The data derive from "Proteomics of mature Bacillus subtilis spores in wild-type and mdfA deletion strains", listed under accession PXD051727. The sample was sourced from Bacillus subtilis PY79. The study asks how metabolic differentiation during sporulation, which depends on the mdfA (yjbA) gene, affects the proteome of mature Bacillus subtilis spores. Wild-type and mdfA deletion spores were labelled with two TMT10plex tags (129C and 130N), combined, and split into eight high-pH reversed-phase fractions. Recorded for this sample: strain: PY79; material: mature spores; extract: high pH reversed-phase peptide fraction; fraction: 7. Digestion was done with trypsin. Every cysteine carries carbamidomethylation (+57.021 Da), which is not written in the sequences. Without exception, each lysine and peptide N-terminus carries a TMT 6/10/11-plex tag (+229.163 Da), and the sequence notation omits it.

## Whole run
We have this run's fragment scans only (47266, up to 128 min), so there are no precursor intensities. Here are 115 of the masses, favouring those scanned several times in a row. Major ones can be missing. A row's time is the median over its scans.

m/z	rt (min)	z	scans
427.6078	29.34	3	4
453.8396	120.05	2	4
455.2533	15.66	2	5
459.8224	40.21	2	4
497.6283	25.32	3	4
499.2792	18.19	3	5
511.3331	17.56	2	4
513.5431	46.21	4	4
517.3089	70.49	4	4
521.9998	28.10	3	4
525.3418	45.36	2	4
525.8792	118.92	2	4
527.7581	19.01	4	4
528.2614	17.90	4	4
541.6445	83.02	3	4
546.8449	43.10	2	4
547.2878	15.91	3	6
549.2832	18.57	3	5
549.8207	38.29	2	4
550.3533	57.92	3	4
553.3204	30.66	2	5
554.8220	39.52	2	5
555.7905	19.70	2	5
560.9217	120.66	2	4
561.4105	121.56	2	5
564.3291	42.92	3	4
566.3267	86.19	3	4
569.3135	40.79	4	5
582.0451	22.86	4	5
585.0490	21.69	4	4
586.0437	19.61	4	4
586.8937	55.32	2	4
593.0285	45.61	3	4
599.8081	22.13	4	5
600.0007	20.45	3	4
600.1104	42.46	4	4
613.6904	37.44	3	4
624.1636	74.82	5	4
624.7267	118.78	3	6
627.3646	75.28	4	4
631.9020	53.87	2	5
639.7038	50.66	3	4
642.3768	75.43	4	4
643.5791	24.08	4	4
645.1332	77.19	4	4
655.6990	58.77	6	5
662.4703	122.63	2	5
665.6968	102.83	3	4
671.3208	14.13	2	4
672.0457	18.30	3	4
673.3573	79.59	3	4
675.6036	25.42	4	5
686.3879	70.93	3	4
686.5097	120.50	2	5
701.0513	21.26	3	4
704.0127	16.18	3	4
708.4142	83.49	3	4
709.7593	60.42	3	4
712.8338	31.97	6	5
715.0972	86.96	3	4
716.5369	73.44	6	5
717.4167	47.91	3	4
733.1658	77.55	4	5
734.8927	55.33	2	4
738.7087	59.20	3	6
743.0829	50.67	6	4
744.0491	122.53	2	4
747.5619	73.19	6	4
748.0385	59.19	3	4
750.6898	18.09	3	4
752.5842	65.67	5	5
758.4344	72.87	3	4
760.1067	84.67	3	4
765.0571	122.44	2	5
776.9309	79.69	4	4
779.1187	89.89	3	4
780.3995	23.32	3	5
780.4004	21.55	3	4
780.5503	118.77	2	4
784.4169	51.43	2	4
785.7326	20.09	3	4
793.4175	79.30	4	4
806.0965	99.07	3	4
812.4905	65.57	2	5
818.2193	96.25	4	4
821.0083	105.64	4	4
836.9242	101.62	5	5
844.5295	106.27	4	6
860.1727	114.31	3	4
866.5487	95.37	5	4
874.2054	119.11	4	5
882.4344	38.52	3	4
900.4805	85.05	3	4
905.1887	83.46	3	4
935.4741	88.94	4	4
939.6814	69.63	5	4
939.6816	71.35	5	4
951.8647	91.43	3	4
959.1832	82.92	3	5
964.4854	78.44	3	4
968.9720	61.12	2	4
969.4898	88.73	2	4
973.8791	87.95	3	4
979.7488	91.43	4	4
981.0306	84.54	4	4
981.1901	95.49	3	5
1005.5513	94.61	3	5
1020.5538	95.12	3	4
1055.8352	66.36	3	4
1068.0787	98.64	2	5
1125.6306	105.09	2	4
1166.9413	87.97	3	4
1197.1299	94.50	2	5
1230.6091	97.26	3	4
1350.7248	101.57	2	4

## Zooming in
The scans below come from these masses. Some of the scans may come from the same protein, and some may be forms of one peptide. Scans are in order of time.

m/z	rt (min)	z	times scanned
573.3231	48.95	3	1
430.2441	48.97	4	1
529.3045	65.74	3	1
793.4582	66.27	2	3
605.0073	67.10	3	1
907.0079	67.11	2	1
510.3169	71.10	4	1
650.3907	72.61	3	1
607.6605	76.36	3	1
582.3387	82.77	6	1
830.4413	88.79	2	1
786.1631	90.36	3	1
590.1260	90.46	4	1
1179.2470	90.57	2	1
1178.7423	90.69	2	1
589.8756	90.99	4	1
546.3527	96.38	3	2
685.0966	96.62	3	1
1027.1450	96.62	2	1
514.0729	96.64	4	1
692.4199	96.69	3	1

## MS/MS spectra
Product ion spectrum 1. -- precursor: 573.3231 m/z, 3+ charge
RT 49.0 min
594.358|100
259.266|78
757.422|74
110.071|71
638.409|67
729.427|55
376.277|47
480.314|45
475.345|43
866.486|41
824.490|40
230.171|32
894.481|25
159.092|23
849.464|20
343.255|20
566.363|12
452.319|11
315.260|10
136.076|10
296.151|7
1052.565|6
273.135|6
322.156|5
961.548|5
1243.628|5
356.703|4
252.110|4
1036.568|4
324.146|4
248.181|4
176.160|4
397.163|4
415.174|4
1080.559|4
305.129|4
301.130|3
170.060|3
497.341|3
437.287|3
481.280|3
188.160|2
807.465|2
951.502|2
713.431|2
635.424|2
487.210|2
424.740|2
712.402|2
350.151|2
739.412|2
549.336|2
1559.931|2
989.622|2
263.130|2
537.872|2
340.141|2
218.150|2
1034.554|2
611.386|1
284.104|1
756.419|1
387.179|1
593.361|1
Best candidate: LHNYHWYVK
ID confidence: 99%
Fragment ions:
ion	m/z
Imm-H	110.07
Imm-Y	136.08
Imm-W	159.09
whole tag	230.17
int(HN)	252.11
int(YH-CO)	273.14
int(HW-CO)	296.15
int(YH)	301.13
a1	315.26
int(WY-CO)	322.16
int(HW)	324.15
b1	343.26
int(WY)	350.15
y1	376.28
int(HNY)	415.17
a2	452.32
y2	475.35
b2	480.31
y5++	481.28
int(YHW)	487.21
a3	566.36
b3	594.36
y3	638.41
a4	729.43
b4-H2O	739.41
b4	757.42
y4-NH3	807.47
y4	824.49
a5	866.49
b5	894.48
y5	961.55
a6	1052.57
b6	1080.56
b7	1243.63

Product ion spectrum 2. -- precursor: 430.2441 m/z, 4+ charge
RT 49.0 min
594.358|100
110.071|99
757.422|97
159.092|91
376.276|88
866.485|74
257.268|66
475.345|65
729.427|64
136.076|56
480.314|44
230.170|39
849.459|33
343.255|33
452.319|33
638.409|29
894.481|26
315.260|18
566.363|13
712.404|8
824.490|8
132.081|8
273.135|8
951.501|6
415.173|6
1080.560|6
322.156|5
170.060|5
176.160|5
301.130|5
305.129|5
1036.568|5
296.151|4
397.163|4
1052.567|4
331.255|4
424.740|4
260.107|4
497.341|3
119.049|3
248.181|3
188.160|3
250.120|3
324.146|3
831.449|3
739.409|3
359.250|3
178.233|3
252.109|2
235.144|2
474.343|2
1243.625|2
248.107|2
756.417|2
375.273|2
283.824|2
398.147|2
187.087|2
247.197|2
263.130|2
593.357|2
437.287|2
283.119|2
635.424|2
Same neutral mass as scan 1, in a different charge state and at about the same time. Shared peaks include that scan's b4, b5, b6, b7, y1, y2, y3 and y4.
Best candidate: LHNYHWYVK
ID confidence: 99%
Fragment ions:
ion	m/z
Imm-H	110.07
Imm-Y	136.08
Imm-W	159.09
whole tag	230.17
int(HN)	252.11
int(YH-CO)	273.14
int(HW-CO)	296.15
int(YH)	301.13
a1	315.26
int(HW)	324.15
b1	343.26
y1-NH3	359.25
y1	376.28
int(HNY)	415.17
a2	452.32
y2	475.35
b2	480.31
a3	566.36
b3	594.36
y3	638.41
a4	729.43
b4-H2O	739.41
b4	757.42
y4	824.49
a5	866.49
b5	894.48
a6	1052.57
b6	1080.56
b7	1243.63

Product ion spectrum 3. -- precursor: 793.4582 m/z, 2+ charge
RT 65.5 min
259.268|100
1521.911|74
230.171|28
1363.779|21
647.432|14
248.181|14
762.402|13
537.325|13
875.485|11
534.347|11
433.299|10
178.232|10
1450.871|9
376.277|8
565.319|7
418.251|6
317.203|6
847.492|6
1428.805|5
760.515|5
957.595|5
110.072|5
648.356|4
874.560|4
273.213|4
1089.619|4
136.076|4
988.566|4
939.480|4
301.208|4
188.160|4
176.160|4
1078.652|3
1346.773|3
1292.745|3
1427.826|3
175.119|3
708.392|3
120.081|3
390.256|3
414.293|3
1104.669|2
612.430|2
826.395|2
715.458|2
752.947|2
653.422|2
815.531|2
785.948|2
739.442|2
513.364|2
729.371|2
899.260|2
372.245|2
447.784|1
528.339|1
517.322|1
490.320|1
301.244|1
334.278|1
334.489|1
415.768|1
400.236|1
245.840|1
Best candidate: STFM[Oxidation]NIITGK
ID confidence: 99%
Fragment ions:
ion	m/z
Imm-F	120.08
whole tag	230.17
b1	317.20
y5-NH3++	372.25
y1	376.28
a2	390.26
b2-H2O	400.24
b2	418.25
y2	433.30
y3-NH3	517.32
y3	534.35
a3	537.33
b3	565.32
y4	647.43
b4-CH4SO	648.36
y5	760.52
b5-CH4SO	762.40
b5	826.40
y6	874.56
b6-CH4SO	875.49
b6	939.48
y7-CH4SO	957.60
b7-CH4SO	988.57
b8-CH4SO	1089.62
y8-CH4SO	1104.67

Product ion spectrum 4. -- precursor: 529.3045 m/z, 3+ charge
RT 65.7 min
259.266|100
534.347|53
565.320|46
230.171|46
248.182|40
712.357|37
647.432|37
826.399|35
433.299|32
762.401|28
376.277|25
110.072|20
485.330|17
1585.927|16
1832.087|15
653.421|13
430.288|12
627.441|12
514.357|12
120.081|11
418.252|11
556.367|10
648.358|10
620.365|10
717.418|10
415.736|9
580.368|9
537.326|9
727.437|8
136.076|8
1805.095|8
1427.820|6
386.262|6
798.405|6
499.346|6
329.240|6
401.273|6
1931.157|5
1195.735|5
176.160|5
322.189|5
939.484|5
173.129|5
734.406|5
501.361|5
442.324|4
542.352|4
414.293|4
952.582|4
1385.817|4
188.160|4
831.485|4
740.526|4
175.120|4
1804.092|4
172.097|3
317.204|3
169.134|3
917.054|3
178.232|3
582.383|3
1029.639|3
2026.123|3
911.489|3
The same neutral mass as scan 3, at another charge and at about the same time. Recurring here: that scan's b2, b3, b5, b6, y1, y2, y3 and y4.
Best candidate: STFM[Oxidation]NIITGK
ID confidence: 99%
Fragment ions:
ion	m/z
Imm-F	120.08
whole tag	230.17
b1	317.20
y1	376.28
b2	418.25
y2	433.30
y3	534.35
a3	537.33
b3	565.32
y4	647.43
b4-CH4SO	648.36
b4	712.36
b5-CH4SO	762.40
a5	798.41
b5	826.40
a6	911.49
b6	939.48

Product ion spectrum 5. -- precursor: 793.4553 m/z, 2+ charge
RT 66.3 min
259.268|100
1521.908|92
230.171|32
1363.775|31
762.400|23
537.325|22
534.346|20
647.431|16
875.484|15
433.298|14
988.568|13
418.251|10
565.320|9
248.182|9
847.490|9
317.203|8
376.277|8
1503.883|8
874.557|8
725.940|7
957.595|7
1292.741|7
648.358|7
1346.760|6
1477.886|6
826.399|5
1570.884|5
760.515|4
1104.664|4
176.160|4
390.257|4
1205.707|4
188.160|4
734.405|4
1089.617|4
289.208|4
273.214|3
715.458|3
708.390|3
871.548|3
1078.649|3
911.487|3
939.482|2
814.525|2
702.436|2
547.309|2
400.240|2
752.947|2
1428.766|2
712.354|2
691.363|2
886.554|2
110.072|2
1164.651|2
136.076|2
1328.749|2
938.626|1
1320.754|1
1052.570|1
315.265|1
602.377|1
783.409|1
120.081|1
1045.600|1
Same neutral mass as scan 4, in a different charge state. Recurring here: scan 4's b3, b4, b5, b6, y1, y2, y3 and y4.
Best candidate: STFM[Oxidation]NIITGK
ID confidence: 99%
Fragment ions:
ion	m/z
Imm-F	120.08
whole tag	230.17
a1	289.21
b1	317.20
y1	376.28
a2	390.26
b2-H2O	400.24
b2	418.25
y2	433.30
y3	534.35
a3	537.33
b3-H2O	547.31
b3	565.32
y4	647.43
b4-CH4SO	648.36
b4	712.35
y5	760.52
b5-CH4SO	762.40
b5	826.40
y6	874.56
b6-CH4SO	875.48
a6	911.49
b6	939.48
y7-CH4SO	957.60
b7-CH4SO	988.57
b7	1052.57
b8-CH4SO	1089.62
y8-CH4SO	1104.66
y9-CH4SO	1205.71

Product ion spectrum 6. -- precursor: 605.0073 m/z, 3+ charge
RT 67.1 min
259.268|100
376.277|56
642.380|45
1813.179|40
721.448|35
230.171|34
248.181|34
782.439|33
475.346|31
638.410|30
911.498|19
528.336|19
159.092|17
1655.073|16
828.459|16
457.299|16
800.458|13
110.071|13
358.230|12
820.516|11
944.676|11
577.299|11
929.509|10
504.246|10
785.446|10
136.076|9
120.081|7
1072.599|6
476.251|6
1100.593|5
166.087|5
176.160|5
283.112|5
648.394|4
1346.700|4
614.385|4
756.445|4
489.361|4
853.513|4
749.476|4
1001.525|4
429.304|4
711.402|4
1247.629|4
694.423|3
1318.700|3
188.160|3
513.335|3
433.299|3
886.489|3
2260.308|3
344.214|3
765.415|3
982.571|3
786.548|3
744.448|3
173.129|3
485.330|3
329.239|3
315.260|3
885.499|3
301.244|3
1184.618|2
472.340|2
Best candidate: QVANWTVM[Oxidation]YVK
ID confidence: 99%
Fragment ions:
ion	m/z
Imm-Y	136.08
Imm-W	159.09
whole tag	230.17
b1	358.23
y1	376.28
a2	429.30
b2	457.30
y2	475.35
b3	528.34
a4	614.39
y3	638.41
b4	642.38
y4-CH4SO	721.45
y4	785.45
y5-CH4SO	820.52
b5	828.46
b6-H2O	911.50
b6	929.51

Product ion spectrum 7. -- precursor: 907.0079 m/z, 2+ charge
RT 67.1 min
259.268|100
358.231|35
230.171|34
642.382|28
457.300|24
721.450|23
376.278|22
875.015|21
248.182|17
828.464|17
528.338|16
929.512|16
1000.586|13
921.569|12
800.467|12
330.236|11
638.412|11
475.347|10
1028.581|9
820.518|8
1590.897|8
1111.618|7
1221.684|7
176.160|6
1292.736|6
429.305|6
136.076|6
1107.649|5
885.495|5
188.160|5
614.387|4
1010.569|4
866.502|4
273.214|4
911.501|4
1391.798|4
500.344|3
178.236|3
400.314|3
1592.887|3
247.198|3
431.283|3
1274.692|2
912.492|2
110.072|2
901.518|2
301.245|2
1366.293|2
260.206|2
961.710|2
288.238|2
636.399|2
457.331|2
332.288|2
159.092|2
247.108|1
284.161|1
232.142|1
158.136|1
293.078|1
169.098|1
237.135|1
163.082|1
The same neutral mass as scan 6, in a different charge state and at about the same time. Shared peaks include scan 6's b2, b3, b4, b5, b6, y1, y2 and y3.
Best candidate: QVANWTVM[Oxidation]YVK
ID confidence: 99%
Fragment ions:
ion	m/z
Imm-Y	136.08
Imm-W	159.09
whole tag	230.17
a1	330.24
b1	358.23
y1	376.28
a2	429.31
b2	457.30
y2	475.35
a3	500.34
b3	528.34
a4	614.39
y3	638.41
b4	642.38
y4-CH4SO	721.45
a5	800.47
y5-CH4SO	820.52
b5	828.46
precursor-CH4SO++	875.02
a6	901.52
b6-H2O	911.50
b6-NH3	912.49
y6-CH4SO	921.57
b6	929.51
a7	1000.59
b7-H2O	1010.57
b7	1028.58
y7-CH4SO	1107.65
b8-CH4SO	1111.62
y8-CH4SO	1221.68
y9-CH4SO	1292.74
y10-CH4SO	1391.80

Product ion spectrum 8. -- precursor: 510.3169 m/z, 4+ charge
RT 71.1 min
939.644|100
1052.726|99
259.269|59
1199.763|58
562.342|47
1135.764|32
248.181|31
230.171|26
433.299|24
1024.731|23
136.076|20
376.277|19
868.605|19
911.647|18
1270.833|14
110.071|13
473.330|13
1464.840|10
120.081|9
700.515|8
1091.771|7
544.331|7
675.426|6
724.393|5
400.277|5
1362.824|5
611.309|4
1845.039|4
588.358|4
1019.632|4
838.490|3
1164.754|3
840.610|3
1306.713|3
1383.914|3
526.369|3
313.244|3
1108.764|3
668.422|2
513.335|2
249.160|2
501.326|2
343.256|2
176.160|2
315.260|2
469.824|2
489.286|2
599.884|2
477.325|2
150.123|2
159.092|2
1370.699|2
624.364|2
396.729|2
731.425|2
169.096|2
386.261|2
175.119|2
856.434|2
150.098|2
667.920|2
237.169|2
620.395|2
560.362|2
Best candidate: unidentified

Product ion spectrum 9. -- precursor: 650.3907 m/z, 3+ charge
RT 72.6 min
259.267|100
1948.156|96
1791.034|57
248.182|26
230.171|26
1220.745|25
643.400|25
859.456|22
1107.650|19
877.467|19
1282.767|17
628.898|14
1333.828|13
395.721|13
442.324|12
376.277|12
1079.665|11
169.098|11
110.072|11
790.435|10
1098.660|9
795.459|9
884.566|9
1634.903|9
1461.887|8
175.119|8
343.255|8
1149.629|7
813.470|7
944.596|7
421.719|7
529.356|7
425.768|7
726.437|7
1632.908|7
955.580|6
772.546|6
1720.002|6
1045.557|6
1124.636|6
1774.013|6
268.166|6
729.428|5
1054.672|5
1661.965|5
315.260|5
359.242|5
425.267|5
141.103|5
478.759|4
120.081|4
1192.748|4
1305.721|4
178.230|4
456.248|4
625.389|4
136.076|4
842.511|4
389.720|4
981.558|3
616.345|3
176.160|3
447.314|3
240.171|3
Best candidate: GKGVGSYLLQEALR
ID confidence: 90%
Fragment ions:
ion	m/z
Imm-Y	136.08
y1	175.12
whole tag	230.17
y3	359.24
y5	616.35
y6	729.43
y7	842.51
b6	944.60
a7	1079.67
b7	1107.65
y10	1149.63
a8	1192.75
b8	1220.75
y12	1305.72
b9	1333.83
b10	1461.89
b12	1661.97

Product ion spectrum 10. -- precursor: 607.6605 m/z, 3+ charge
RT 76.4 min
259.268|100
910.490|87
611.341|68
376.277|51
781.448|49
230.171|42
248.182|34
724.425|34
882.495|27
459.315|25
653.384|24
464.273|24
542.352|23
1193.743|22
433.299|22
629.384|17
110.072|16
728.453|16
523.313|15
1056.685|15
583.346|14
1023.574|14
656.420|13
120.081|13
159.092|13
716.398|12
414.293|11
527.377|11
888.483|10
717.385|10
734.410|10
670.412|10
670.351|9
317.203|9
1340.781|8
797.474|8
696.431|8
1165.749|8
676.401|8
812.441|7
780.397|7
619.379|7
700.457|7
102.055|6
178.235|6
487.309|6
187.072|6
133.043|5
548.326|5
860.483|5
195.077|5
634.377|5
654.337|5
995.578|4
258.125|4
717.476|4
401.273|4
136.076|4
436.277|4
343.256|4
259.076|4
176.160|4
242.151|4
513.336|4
Best candidate: SFFIGELQM[Oxidation]M[Oxidation]K
ID confidence: 99%
Fragment ions:
ion	m/z
Imm-E	102.06
Imm-F	120.08
whole tag	230.17
b1	317.20
y1	376.28
a2	436.28
y2-CH4SO	459.32
b2	464.27
y2	523.31
a3	583.35
b3	611.34
y3	670.35
a4	696.43
b4	724.43
y4-CH4SO	734.41
y4-H2O	780.40
b5	781.45
a6	882.50
b6	910.49
a7	995.58
b7	1023.57

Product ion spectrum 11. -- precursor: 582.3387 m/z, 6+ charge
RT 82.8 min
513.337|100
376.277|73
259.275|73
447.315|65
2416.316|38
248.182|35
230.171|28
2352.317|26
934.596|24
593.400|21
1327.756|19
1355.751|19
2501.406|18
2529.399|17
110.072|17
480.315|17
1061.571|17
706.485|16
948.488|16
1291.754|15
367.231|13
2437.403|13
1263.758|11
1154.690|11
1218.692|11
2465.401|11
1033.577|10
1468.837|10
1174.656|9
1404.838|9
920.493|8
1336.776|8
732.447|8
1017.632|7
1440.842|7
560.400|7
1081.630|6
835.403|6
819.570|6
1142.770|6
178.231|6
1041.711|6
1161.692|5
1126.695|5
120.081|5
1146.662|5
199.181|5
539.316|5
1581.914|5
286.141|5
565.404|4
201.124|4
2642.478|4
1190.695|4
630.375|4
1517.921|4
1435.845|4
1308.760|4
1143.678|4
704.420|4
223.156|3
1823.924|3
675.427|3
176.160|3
Best candidate: HLLPVGPYPM[Oxidation]IYWSIMKLQEAGIK isolated at M+1
ID confidence: 15%
Could also be: HLLPVGPYPMIYWSIM[Oxidation]KLQEAGIK isolated at M+1 10%; something unlisted 75%
Fragment ions (best match):
ion	m/z
Imm-H	110.07
whole tag	230.17
b1	367.23
y1	376.28
b2	480.32
a3	565.40
b3	593.40
b17-CH4SO	2437.40
b17	2501.41
y18	2642.48

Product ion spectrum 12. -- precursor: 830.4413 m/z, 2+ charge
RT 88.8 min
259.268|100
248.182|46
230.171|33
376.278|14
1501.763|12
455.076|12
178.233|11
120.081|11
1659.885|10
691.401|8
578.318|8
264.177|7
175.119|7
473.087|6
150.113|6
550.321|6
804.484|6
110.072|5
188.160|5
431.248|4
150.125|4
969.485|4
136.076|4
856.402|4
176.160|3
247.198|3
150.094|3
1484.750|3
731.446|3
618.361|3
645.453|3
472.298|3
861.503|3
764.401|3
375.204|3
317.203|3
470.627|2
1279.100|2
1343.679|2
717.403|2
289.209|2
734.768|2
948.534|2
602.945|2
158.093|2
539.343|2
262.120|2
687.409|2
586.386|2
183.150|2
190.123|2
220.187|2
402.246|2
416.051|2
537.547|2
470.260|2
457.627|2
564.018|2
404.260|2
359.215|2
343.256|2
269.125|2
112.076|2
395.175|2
Best candidate: SNFLLGSFNFER
ID confidence: 99%
Fragment ions:
ion	m/z
Imm-F	120.08
y1-NH3	158.09
y1	175.12
whole tag	230.17
a1	289.21
b1	317.20
b2	431.25
a3	550.32
b3	578.32
b4	691.40
b5	804.48
y7	856.40
b6	861.50
b7	948.53
y8	969.49
y11	1343.68
precursor	1659.89

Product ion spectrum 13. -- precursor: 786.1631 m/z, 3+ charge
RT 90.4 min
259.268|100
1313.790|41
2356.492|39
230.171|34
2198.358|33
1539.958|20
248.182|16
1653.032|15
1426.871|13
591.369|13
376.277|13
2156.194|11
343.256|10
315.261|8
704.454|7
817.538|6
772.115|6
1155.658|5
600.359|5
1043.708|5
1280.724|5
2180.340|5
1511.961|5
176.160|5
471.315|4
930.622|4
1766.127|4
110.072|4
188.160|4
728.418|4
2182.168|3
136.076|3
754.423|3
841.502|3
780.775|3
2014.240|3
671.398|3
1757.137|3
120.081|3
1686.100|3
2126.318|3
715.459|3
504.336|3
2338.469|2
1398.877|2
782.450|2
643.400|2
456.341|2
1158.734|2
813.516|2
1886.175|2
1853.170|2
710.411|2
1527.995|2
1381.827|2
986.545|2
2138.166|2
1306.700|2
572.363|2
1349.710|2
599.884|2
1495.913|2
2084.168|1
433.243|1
Best candidate: LQEAGIKDILLISQK
ID confidence: 99%
Fragment ions:
ion	m/z
whole tag	230.17
a1	315.26
b1	343.26
y1	376.28
b2	471.32
y2	504.34
a3	572.36
y3	591.37
b7++	599.88
b3	600.36
a4	643.40
b4	671.40
y4	704.45
b5-H2O	710.41
b5	728.42
y5	817.54
b6	841.50
y6	930.62
y7	1043.71
y8	1158.73
b8	1313.79
a9	1398.88
b9	1426.87
a10	1511.96
b10	1539.96
b11	1653.03
y11	1686.10
y12	1757.14
b12	1766.13
b13	1853.17
y13	1886.18
y14	2014.24
precursor	2356.49

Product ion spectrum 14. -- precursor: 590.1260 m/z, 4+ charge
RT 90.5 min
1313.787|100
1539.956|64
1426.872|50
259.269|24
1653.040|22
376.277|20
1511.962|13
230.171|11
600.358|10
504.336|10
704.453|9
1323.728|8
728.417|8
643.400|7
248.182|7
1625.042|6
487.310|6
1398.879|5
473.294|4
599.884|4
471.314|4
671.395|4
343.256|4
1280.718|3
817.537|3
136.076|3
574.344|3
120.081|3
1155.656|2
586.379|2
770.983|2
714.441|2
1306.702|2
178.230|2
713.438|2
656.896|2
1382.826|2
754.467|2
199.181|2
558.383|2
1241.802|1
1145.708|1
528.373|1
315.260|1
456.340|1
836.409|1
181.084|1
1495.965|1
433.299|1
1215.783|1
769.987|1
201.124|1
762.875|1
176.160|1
Best candidate: LQEAGIKDILLISQK isolated at M+1
ID confidence: 99%
Fragment ions:
ion	m/z
int(IS)	201.12
whole tag	230.17
a1	315.26
b1	343.26
y1	376.28
b2	471.31
int(KD)	473.29
y2-NH3	487.31
y2	504.34
int(GIK)	528.37
y3-NH3	574.34
y12+++	586.38
b7++	599.88
b3	600.36
a4	643.40
b4	671.40
y4	704.45
b5	728.42
y5	817.54
b8	1313.79
a9	1398.88
b9	1426.87
a10	1511.96
b10	1539.96
a11	1625.04
b11	1653.04

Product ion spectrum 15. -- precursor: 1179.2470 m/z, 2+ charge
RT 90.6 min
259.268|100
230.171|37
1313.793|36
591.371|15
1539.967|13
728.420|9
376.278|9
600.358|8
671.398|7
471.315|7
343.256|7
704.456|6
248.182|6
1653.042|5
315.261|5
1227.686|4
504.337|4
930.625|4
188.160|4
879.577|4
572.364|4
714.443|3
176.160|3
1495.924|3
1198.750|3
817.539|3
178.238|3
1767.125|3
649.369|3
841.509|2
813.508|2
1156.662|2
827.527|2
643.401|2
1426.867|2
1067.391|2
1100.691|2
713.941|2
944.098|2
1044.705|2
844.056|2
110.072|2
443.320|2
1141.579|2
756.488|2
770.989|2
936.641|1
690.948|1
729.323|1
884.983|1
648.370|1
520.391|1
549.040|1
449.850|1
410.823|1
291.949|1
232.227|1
Best candidate: LQEAGIKDILLISQK isolated at M+1
ID confidence: 99%
Fragment ions:
ion	m/z
whole tag	230.17
a1	315.26
b1	343.26
y1	376.28
a2	443.32
b2	471.32
y2	504.34
a3	572.36
y3	591.37
b3	600.36
a4	643.40
b4	671.40
y4	704.46
b9++	713.94
b9++ M+1	714.44
b5	728.42
a6	813.51
y5	817.54
b6	841.51
y6	930.63
b7	1198.75
b8	1313.79
b9	1426.87
b10	1539.97
b11	1653.04

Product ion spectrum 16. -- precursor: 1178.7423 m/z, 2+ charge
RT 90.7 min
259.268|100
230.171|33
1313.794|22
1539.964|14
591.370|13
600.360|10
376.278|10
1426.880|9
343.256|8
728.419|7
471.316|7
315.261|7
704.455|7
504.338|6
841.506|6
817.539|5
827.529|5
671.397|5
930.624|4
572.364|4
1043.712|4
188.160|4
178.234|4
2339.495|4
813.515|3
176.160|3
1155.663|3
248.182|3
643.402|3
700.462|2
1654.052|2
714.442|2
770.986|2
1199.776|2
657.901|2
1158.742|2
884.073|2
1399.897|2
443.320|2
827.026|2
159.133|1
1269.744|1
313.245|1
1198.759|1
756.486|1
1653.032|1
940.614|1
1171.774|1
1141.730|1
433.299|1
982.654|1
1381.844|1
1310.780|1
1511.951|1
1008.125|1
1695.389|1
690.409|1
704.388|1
Same neutral mass as scan 13, at another charge and at about the same time. Shared peaks include scan 13's y1, y2, y3, y4, y5, y6, y7 and y8.
Best candidate: LQEAGIKDILLISQK
ID confidence: 99%
Fragment ions:
ion	m/z
whole tag	230.17
a1	315.26
b1	343.26
y1	376.28
a2	443.32
b2	471.32
y2	504.34
a3	572.36
y3	591.37
b3	600.36
a4	643.40
b4	671.40
y4	704.46
b5	728.42
y5	817.54
b11++	827.03
b6	841.51
y6	930.62
y7	1043.71
y8	1158.74
b7	1198.76
b8	1313.79
b9	1426.88
b10	1539.96
b11	1653.03

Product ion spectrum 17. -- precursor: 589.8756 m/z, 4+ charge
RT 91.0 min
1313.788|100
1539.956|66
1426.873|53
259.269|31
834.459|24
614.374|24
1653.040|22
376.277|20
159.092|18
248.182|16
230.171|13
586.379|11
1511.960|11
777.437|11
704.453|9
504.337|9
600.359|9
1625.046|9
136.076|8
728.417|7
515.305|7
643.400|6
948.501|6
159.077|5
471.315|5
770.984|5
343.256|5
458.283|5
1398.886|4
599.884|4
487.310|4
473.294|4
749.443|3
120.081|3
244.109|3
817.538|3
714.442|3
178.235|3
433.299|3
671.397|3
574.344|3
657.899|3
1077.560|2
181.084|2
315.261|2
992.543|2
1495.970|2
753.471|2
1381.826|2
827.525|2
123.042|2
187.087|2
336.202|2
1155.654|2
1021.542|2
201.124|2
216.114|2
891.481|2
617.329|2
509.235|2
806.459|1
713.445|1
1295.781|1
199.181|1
Same neutral mass as scan 16, in a different charge state and at about the same time. Recurring here: scan 16's b8, b9, b10, b11, y1, y2, y4 and y5.
Best candidate: LQEAGIKDILLISQK
ID confidence: 99%
Fragment ions:
ion	m/z
int(IS)	201.12
whole tag	230.17
a1	315.26
b1	343.26
y1	376.28
b2	471.32
int(KD)	473.29
y2-NH3	487.31
y2	504.34
y3-NH3	574.34
y12+++	586.38
b7++	599.88
b3	600.36
a4	643.40
b4	671.40
y4	704.45
b5	728.42
y5	817.54
b8-H2O	1295.78
b8	1313.79
a9	1398.89
b9	1426.87
a10	1511.96
b10	1539.96
a11	1625.05
b11	1653.04

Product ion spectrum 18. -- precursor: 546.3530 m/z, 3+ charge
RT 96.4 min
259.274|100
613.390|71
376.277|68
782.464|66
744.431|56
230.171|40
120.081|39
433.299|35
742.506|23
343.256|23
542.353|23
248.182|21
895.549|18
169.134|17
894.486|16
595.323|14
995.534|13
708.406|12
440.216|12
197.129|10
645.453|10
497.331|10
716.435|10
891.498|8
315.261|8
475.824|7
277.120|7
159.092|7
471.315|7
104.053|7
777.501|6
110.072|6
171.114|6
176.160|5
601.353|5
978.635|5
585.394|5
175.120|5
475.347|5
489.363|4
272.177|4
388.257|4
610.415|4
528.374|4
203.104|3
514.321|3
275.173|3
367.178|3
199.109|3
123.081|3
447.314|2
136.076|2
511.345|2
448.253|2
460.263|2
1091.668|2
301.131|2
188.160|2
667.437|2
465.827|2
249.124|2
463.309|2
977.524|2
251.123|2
Best candidate: IPGLGDIPVLGK
ID confidence: 99%
Fragment ions:
ion	m/z
whole tag	230.17
a1	315.26
b1	343.26
y1	376.28
y2	433.30
int(PGLGD)	440.22
b3	497.33
y8++	514.32
y3-H2O	528.37
b4	610.42
y4	645.45
b5	667.44
y5	742.51
b6	782.46
b7	895.55
b9	1091.67

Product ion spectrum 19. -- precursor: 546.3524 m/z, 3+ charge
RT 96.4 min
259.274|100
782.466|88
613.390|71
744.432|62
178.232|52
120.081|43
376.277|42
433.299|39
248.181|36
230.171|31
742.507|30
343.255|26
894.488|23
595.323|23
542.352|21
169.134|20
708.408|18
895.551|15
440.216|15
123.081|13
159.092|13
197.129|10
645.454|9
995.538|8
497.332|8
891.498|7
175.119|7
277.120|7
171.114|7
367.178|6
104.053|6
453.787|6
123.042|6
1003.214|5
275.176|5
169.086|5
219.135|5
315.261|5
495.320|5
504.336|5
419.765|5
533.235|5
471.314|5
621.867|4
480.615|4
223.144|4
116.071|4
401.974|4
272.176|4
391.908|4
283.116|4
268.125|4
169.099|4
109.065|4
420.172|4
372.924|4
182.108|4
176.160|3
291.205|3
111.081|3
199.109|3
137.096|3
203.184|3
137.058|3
The same precursor as scan 18 and at about the same time. The peaks in common include scan 18's b1, b3, b6, b7, y1, y2, y4 and y5.
Best candidate: IPGLGDIPVLGK
ID confidence: 99%
Fragment ions:
ion	m/z
whole tag	230.17
a1	315.26
b1	343.26
y1	376.28
y2	433.30
int(PGLGD)	440.22
b3	497.33
y4	645.45
y5	742.51
b6	782.47
b7	895.55

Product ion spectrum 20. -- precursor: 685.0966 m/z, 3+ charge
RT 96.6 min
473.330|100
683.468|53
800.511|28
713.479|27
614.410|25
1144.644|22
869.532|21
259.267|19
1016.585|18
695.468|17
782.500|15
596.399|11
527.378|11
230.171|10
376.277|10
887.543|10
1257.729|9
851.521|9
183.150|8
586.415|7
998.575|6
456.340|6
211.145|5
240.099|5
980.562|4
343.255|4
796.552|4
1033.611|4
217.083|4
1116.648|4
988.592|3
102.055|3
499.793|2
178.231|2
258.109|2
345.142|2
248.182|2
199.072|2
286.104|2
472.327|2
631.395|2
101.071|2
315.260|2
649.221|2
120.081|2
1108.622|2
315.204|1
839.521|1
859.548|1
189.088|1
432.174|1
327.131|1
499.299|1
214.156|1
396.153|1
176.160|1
Best candidate: ILASVSSEQLLPLPK
ID confidence: 99%
Fragment ions:
ion	m/z
Imm-Q	101.07
Imm-E	102.06
int(LP-CO)	183.15
int(SE-CO)	189.09
int(SE-H2O)	199.07
int(LP)	211.15
int(SE)	217.08
whole tag	230.17
int(EQ-H2O)	240.10
int(EQ)	258.11
a1	315.26
int(SEQ-H2O)	327.13
b1	343.26
int(SEQ)	345.14
y1	376.28
int(SSEQ)	432.17
b2	456.34
y2	473.33
b3	527.38
y3	586.42
b4-H2O	596.40
b4	614.41
y4	683.47
b5-H2O	695.47
b5	713.48
b6-H2O	782.50
y5	796.55
b6	800.51
a7	859.55
b7-H2O	869.53
b7	887.54
a8	988.59
b8-H2O	998.58
b8	1016.59
a9	1116.65
b9	1144.64
b10	1257.73

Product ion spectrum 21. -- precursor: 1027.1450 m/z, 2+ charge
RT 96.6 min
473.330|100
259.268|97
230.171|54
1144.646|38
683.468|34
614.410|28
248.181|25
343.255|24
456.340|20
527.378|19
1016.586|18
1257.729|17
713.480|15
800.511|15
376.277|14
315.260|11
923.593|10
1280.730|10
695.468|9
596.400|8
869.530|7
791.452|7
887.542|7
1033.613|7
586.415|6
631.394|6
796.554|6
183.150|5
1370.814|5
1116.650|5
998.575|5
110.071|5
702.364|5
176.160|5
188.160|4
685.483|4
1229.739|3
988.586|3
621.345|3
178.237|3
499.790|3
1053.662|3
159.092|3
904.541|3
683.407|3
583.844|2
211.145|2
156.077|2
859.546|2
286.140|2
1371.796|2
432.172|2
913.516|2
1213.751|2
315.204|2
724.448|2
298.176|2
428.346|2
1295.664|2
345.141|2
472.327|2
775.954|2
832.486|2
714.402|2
Same neutral mass as scan 20, at another charge and at about the same time. The peaks in common include that scan's b8, b9, b10, y1, y2, y3, y4 and y5.
Best candidate: ILASVSSEQLLPLPK
ID confidence: 90%
Fragment ions:
ion	m/z
int(LP-CO)	183.15
int(LP)	211.15
whole tag	230.17
a1	315.26
b1	343.26
int(SEQ)	345.14
y1	376.28
a2	428.35
int(SSEQ)	432.17
b2	456.34
y2	473.33
b3	527.38
y3	586.42
b4-H2O	596.40
b4	614.41
y4	683.47
a5	685.48
b5-H2O	695.47
b5	713.48
y5	796.55
b6	800.51
a7	859.55
b7-H2O	869.53
b7	887.54
a8	988.59
b8-H2O	998.58
b8	1016.59
a9	1116.65
b9	1144.65
a10	1229.74
b10	1257.73
b11	1370.81

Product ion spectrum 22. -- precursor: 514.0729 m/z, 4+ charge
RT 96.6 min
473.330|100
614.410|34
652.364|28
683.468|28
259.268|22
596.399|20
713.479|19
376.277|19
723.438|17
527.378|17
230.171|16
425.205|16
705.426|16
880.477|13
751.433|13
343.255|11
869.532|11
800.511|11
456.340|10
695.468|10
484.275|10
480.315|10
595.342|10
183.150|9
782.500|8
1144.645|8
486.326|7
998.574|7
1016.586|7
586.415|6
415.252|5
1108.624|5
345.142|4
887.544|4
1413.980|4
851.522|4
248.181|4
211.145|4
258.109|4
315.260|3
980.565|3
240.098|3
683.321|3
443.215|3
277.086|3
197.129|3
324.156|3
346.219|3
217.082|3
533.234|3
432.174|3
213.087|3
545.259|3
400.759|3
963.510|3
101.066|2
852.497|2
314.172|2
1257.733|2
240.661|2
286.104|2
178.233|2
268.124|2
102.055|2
Same neutral mass as scan 20, in a different charge state and at about the same time. The peaks in common include that scan's b7, b8, b9, b10, y1, y2, y3 and y4.
Best candidate: ILASVSSEQLLPLPK
ID confidence: 99%
Fragment ions:
ion	m/z
Imm-E	102.06
int(LP-CO)	183.15
int(LP)	211.15
int(SE)	217.08
whole tag	230.17
int(EQ-H2O)	240.10
int(EQ)	258.11
a1	315.26
b1	343.26
int(SEQ)	345.14
y1	376.28
int(SSEQ)	432.17
b2	456.34
y2	473.33
int(EQLL)	484.28
b3	527.38
y3	586.42
b4-H2O	596.40
b4	614.41
y4	683.47
b5-H2O	695.47
b5	713.48
b6-H2O	782.50
b6	800.51
b7-H2O	869.53
b7	887.54
b8-H2O	998.57
b8	1016.59
b9	1144.65
b10	1257.73

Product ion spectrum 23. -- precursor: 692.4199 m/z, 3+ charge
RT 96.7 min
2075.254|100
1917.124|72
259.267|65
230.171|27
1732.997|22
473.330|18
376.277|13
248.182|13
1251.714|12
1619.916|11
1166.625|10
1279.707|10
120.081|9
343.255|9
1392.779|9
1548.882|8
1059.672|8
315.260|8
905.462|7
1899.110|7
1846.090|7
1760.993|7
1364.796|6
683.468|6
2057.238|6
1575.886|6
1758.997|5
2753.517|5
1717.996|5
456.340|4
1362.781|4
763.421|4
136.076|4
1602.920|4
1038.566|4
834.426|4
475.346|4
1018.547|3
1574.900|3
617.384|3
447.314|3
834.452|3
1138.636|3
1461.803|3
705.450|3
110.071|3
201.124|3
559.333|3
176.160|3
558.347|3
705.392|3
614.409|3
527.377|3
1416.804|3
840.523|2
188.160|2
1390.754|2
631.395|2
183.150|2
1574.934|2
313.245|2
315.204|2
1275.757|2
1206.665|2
Relative to scan 21, this peptide measures about 21.96 Da heavier. The peaks in common include scan 21's b1, b2, b3, b4, y1, y2 and y4. Moved by the same mass: that scan's b8 to 1038.57, b9 to 1166.63, b10 to 1279.71.
Best candidate: ILASVSSEQLLPLPK plus a sodium ion in place of a proton (+21.982 Da), site not determined
ID confidence: 90%
Fragment ions:
ion	m/z
whole tag	230.17
a1	315.26
b1	343.26
y1	376.28
b2	456.34
y2	473.33
b3	527.38
b4	614.41
y4	683.47
b8	1038.57
a9	1138.64
b9	1166.63
a10	1251.71
y9	1275.76
b10	1279.71
y10	1362.78
y12	1548.88
a13	1574.93
b13	1602.92
y13	1619.92
y14	1733.00
precursor	2075.25

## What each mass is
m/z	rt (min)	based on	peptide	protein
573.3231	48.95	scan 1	LHNYHWYVK	dps
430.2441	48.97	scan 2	LHNYHWYVK	dps
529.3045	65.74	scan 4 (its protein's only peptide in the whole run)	STFM[Oxidation]NIITGK	yfmM (rests on one peptide)
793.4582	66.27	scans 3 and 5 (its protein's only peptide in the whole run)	STFM[Oxidation]NIITGK	yfmM (rests on one peptide)
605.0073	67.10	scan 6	QVANWTVM[Oxidation]YVK	dps
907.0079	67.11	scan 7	QVANWTVM[Oxidation]YVK	dps
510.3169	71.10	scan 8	unlabelled	-
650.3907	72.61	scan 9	GKGVGSYLLQEALR	ywnH
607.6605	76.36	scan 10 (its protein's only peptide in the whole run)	SFFIGELQM[Oxidation]M[Oxidation]K	liaF (rests on one peptide)
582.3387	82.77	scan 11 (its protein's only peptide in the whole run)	HLLPVGPYPM[Oxidation]IYWSIMKLQEAGIK isolated at M+1 (only a guess)	rmlA, if the peptide is right (rests on one peptide)
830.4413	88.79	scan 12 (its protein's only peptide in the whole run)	SNFLLGSFNFER	levG (rests on one peptide)
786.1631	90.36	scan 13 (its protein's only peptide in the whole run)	LQEAGIKDILLISQK	rmlA (rests on one peptide)
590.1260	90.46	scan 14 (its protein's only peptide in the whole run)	LQEAGIKDILLISQK isolated at M+1	rmlA (rests on one peptide)
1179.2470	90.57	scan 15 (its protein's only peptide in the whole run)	LQEAGIKDILLISQK isolated at M+1	rmlA (rests on one peptide)
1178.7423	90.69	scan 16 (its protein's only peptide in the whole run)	LQEAGIKDILLISQK	rmlA (rests on one peptide)
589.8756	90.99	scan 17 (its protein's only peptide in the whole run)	LQEAGIKDILLISQK	rmlA (rests on one peptide)
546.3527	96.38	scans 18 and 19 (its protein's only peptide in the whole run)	IPGLGDIPVLGK	nupQ (rests on one peptide)
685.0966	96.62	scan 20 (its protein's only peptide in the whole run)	ILASVSSEQLLPLPK	yrrD (rests on one peptide)
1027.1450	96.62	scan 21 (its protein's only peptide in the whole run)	ILASVSSEQLLPLPK	yrrD (rests on one peptide)
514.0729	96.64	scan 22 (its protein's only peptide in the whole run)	ILASVSSEQLLPLPK	yrrD (rests on one peptide)
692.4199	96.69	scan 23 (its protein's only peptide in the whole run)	ILASVSSEQLLPLPK with a sodium ion in place of a proton (+21.982 Da) (unlocalised)	yrrD (rests on one peptide)

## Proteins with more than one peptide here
- Scans 1, 2, 6 and 7: 2 peptides of General stress protein 20U (dps, P80879). These scans cover residues 12-31 of its 145 residues.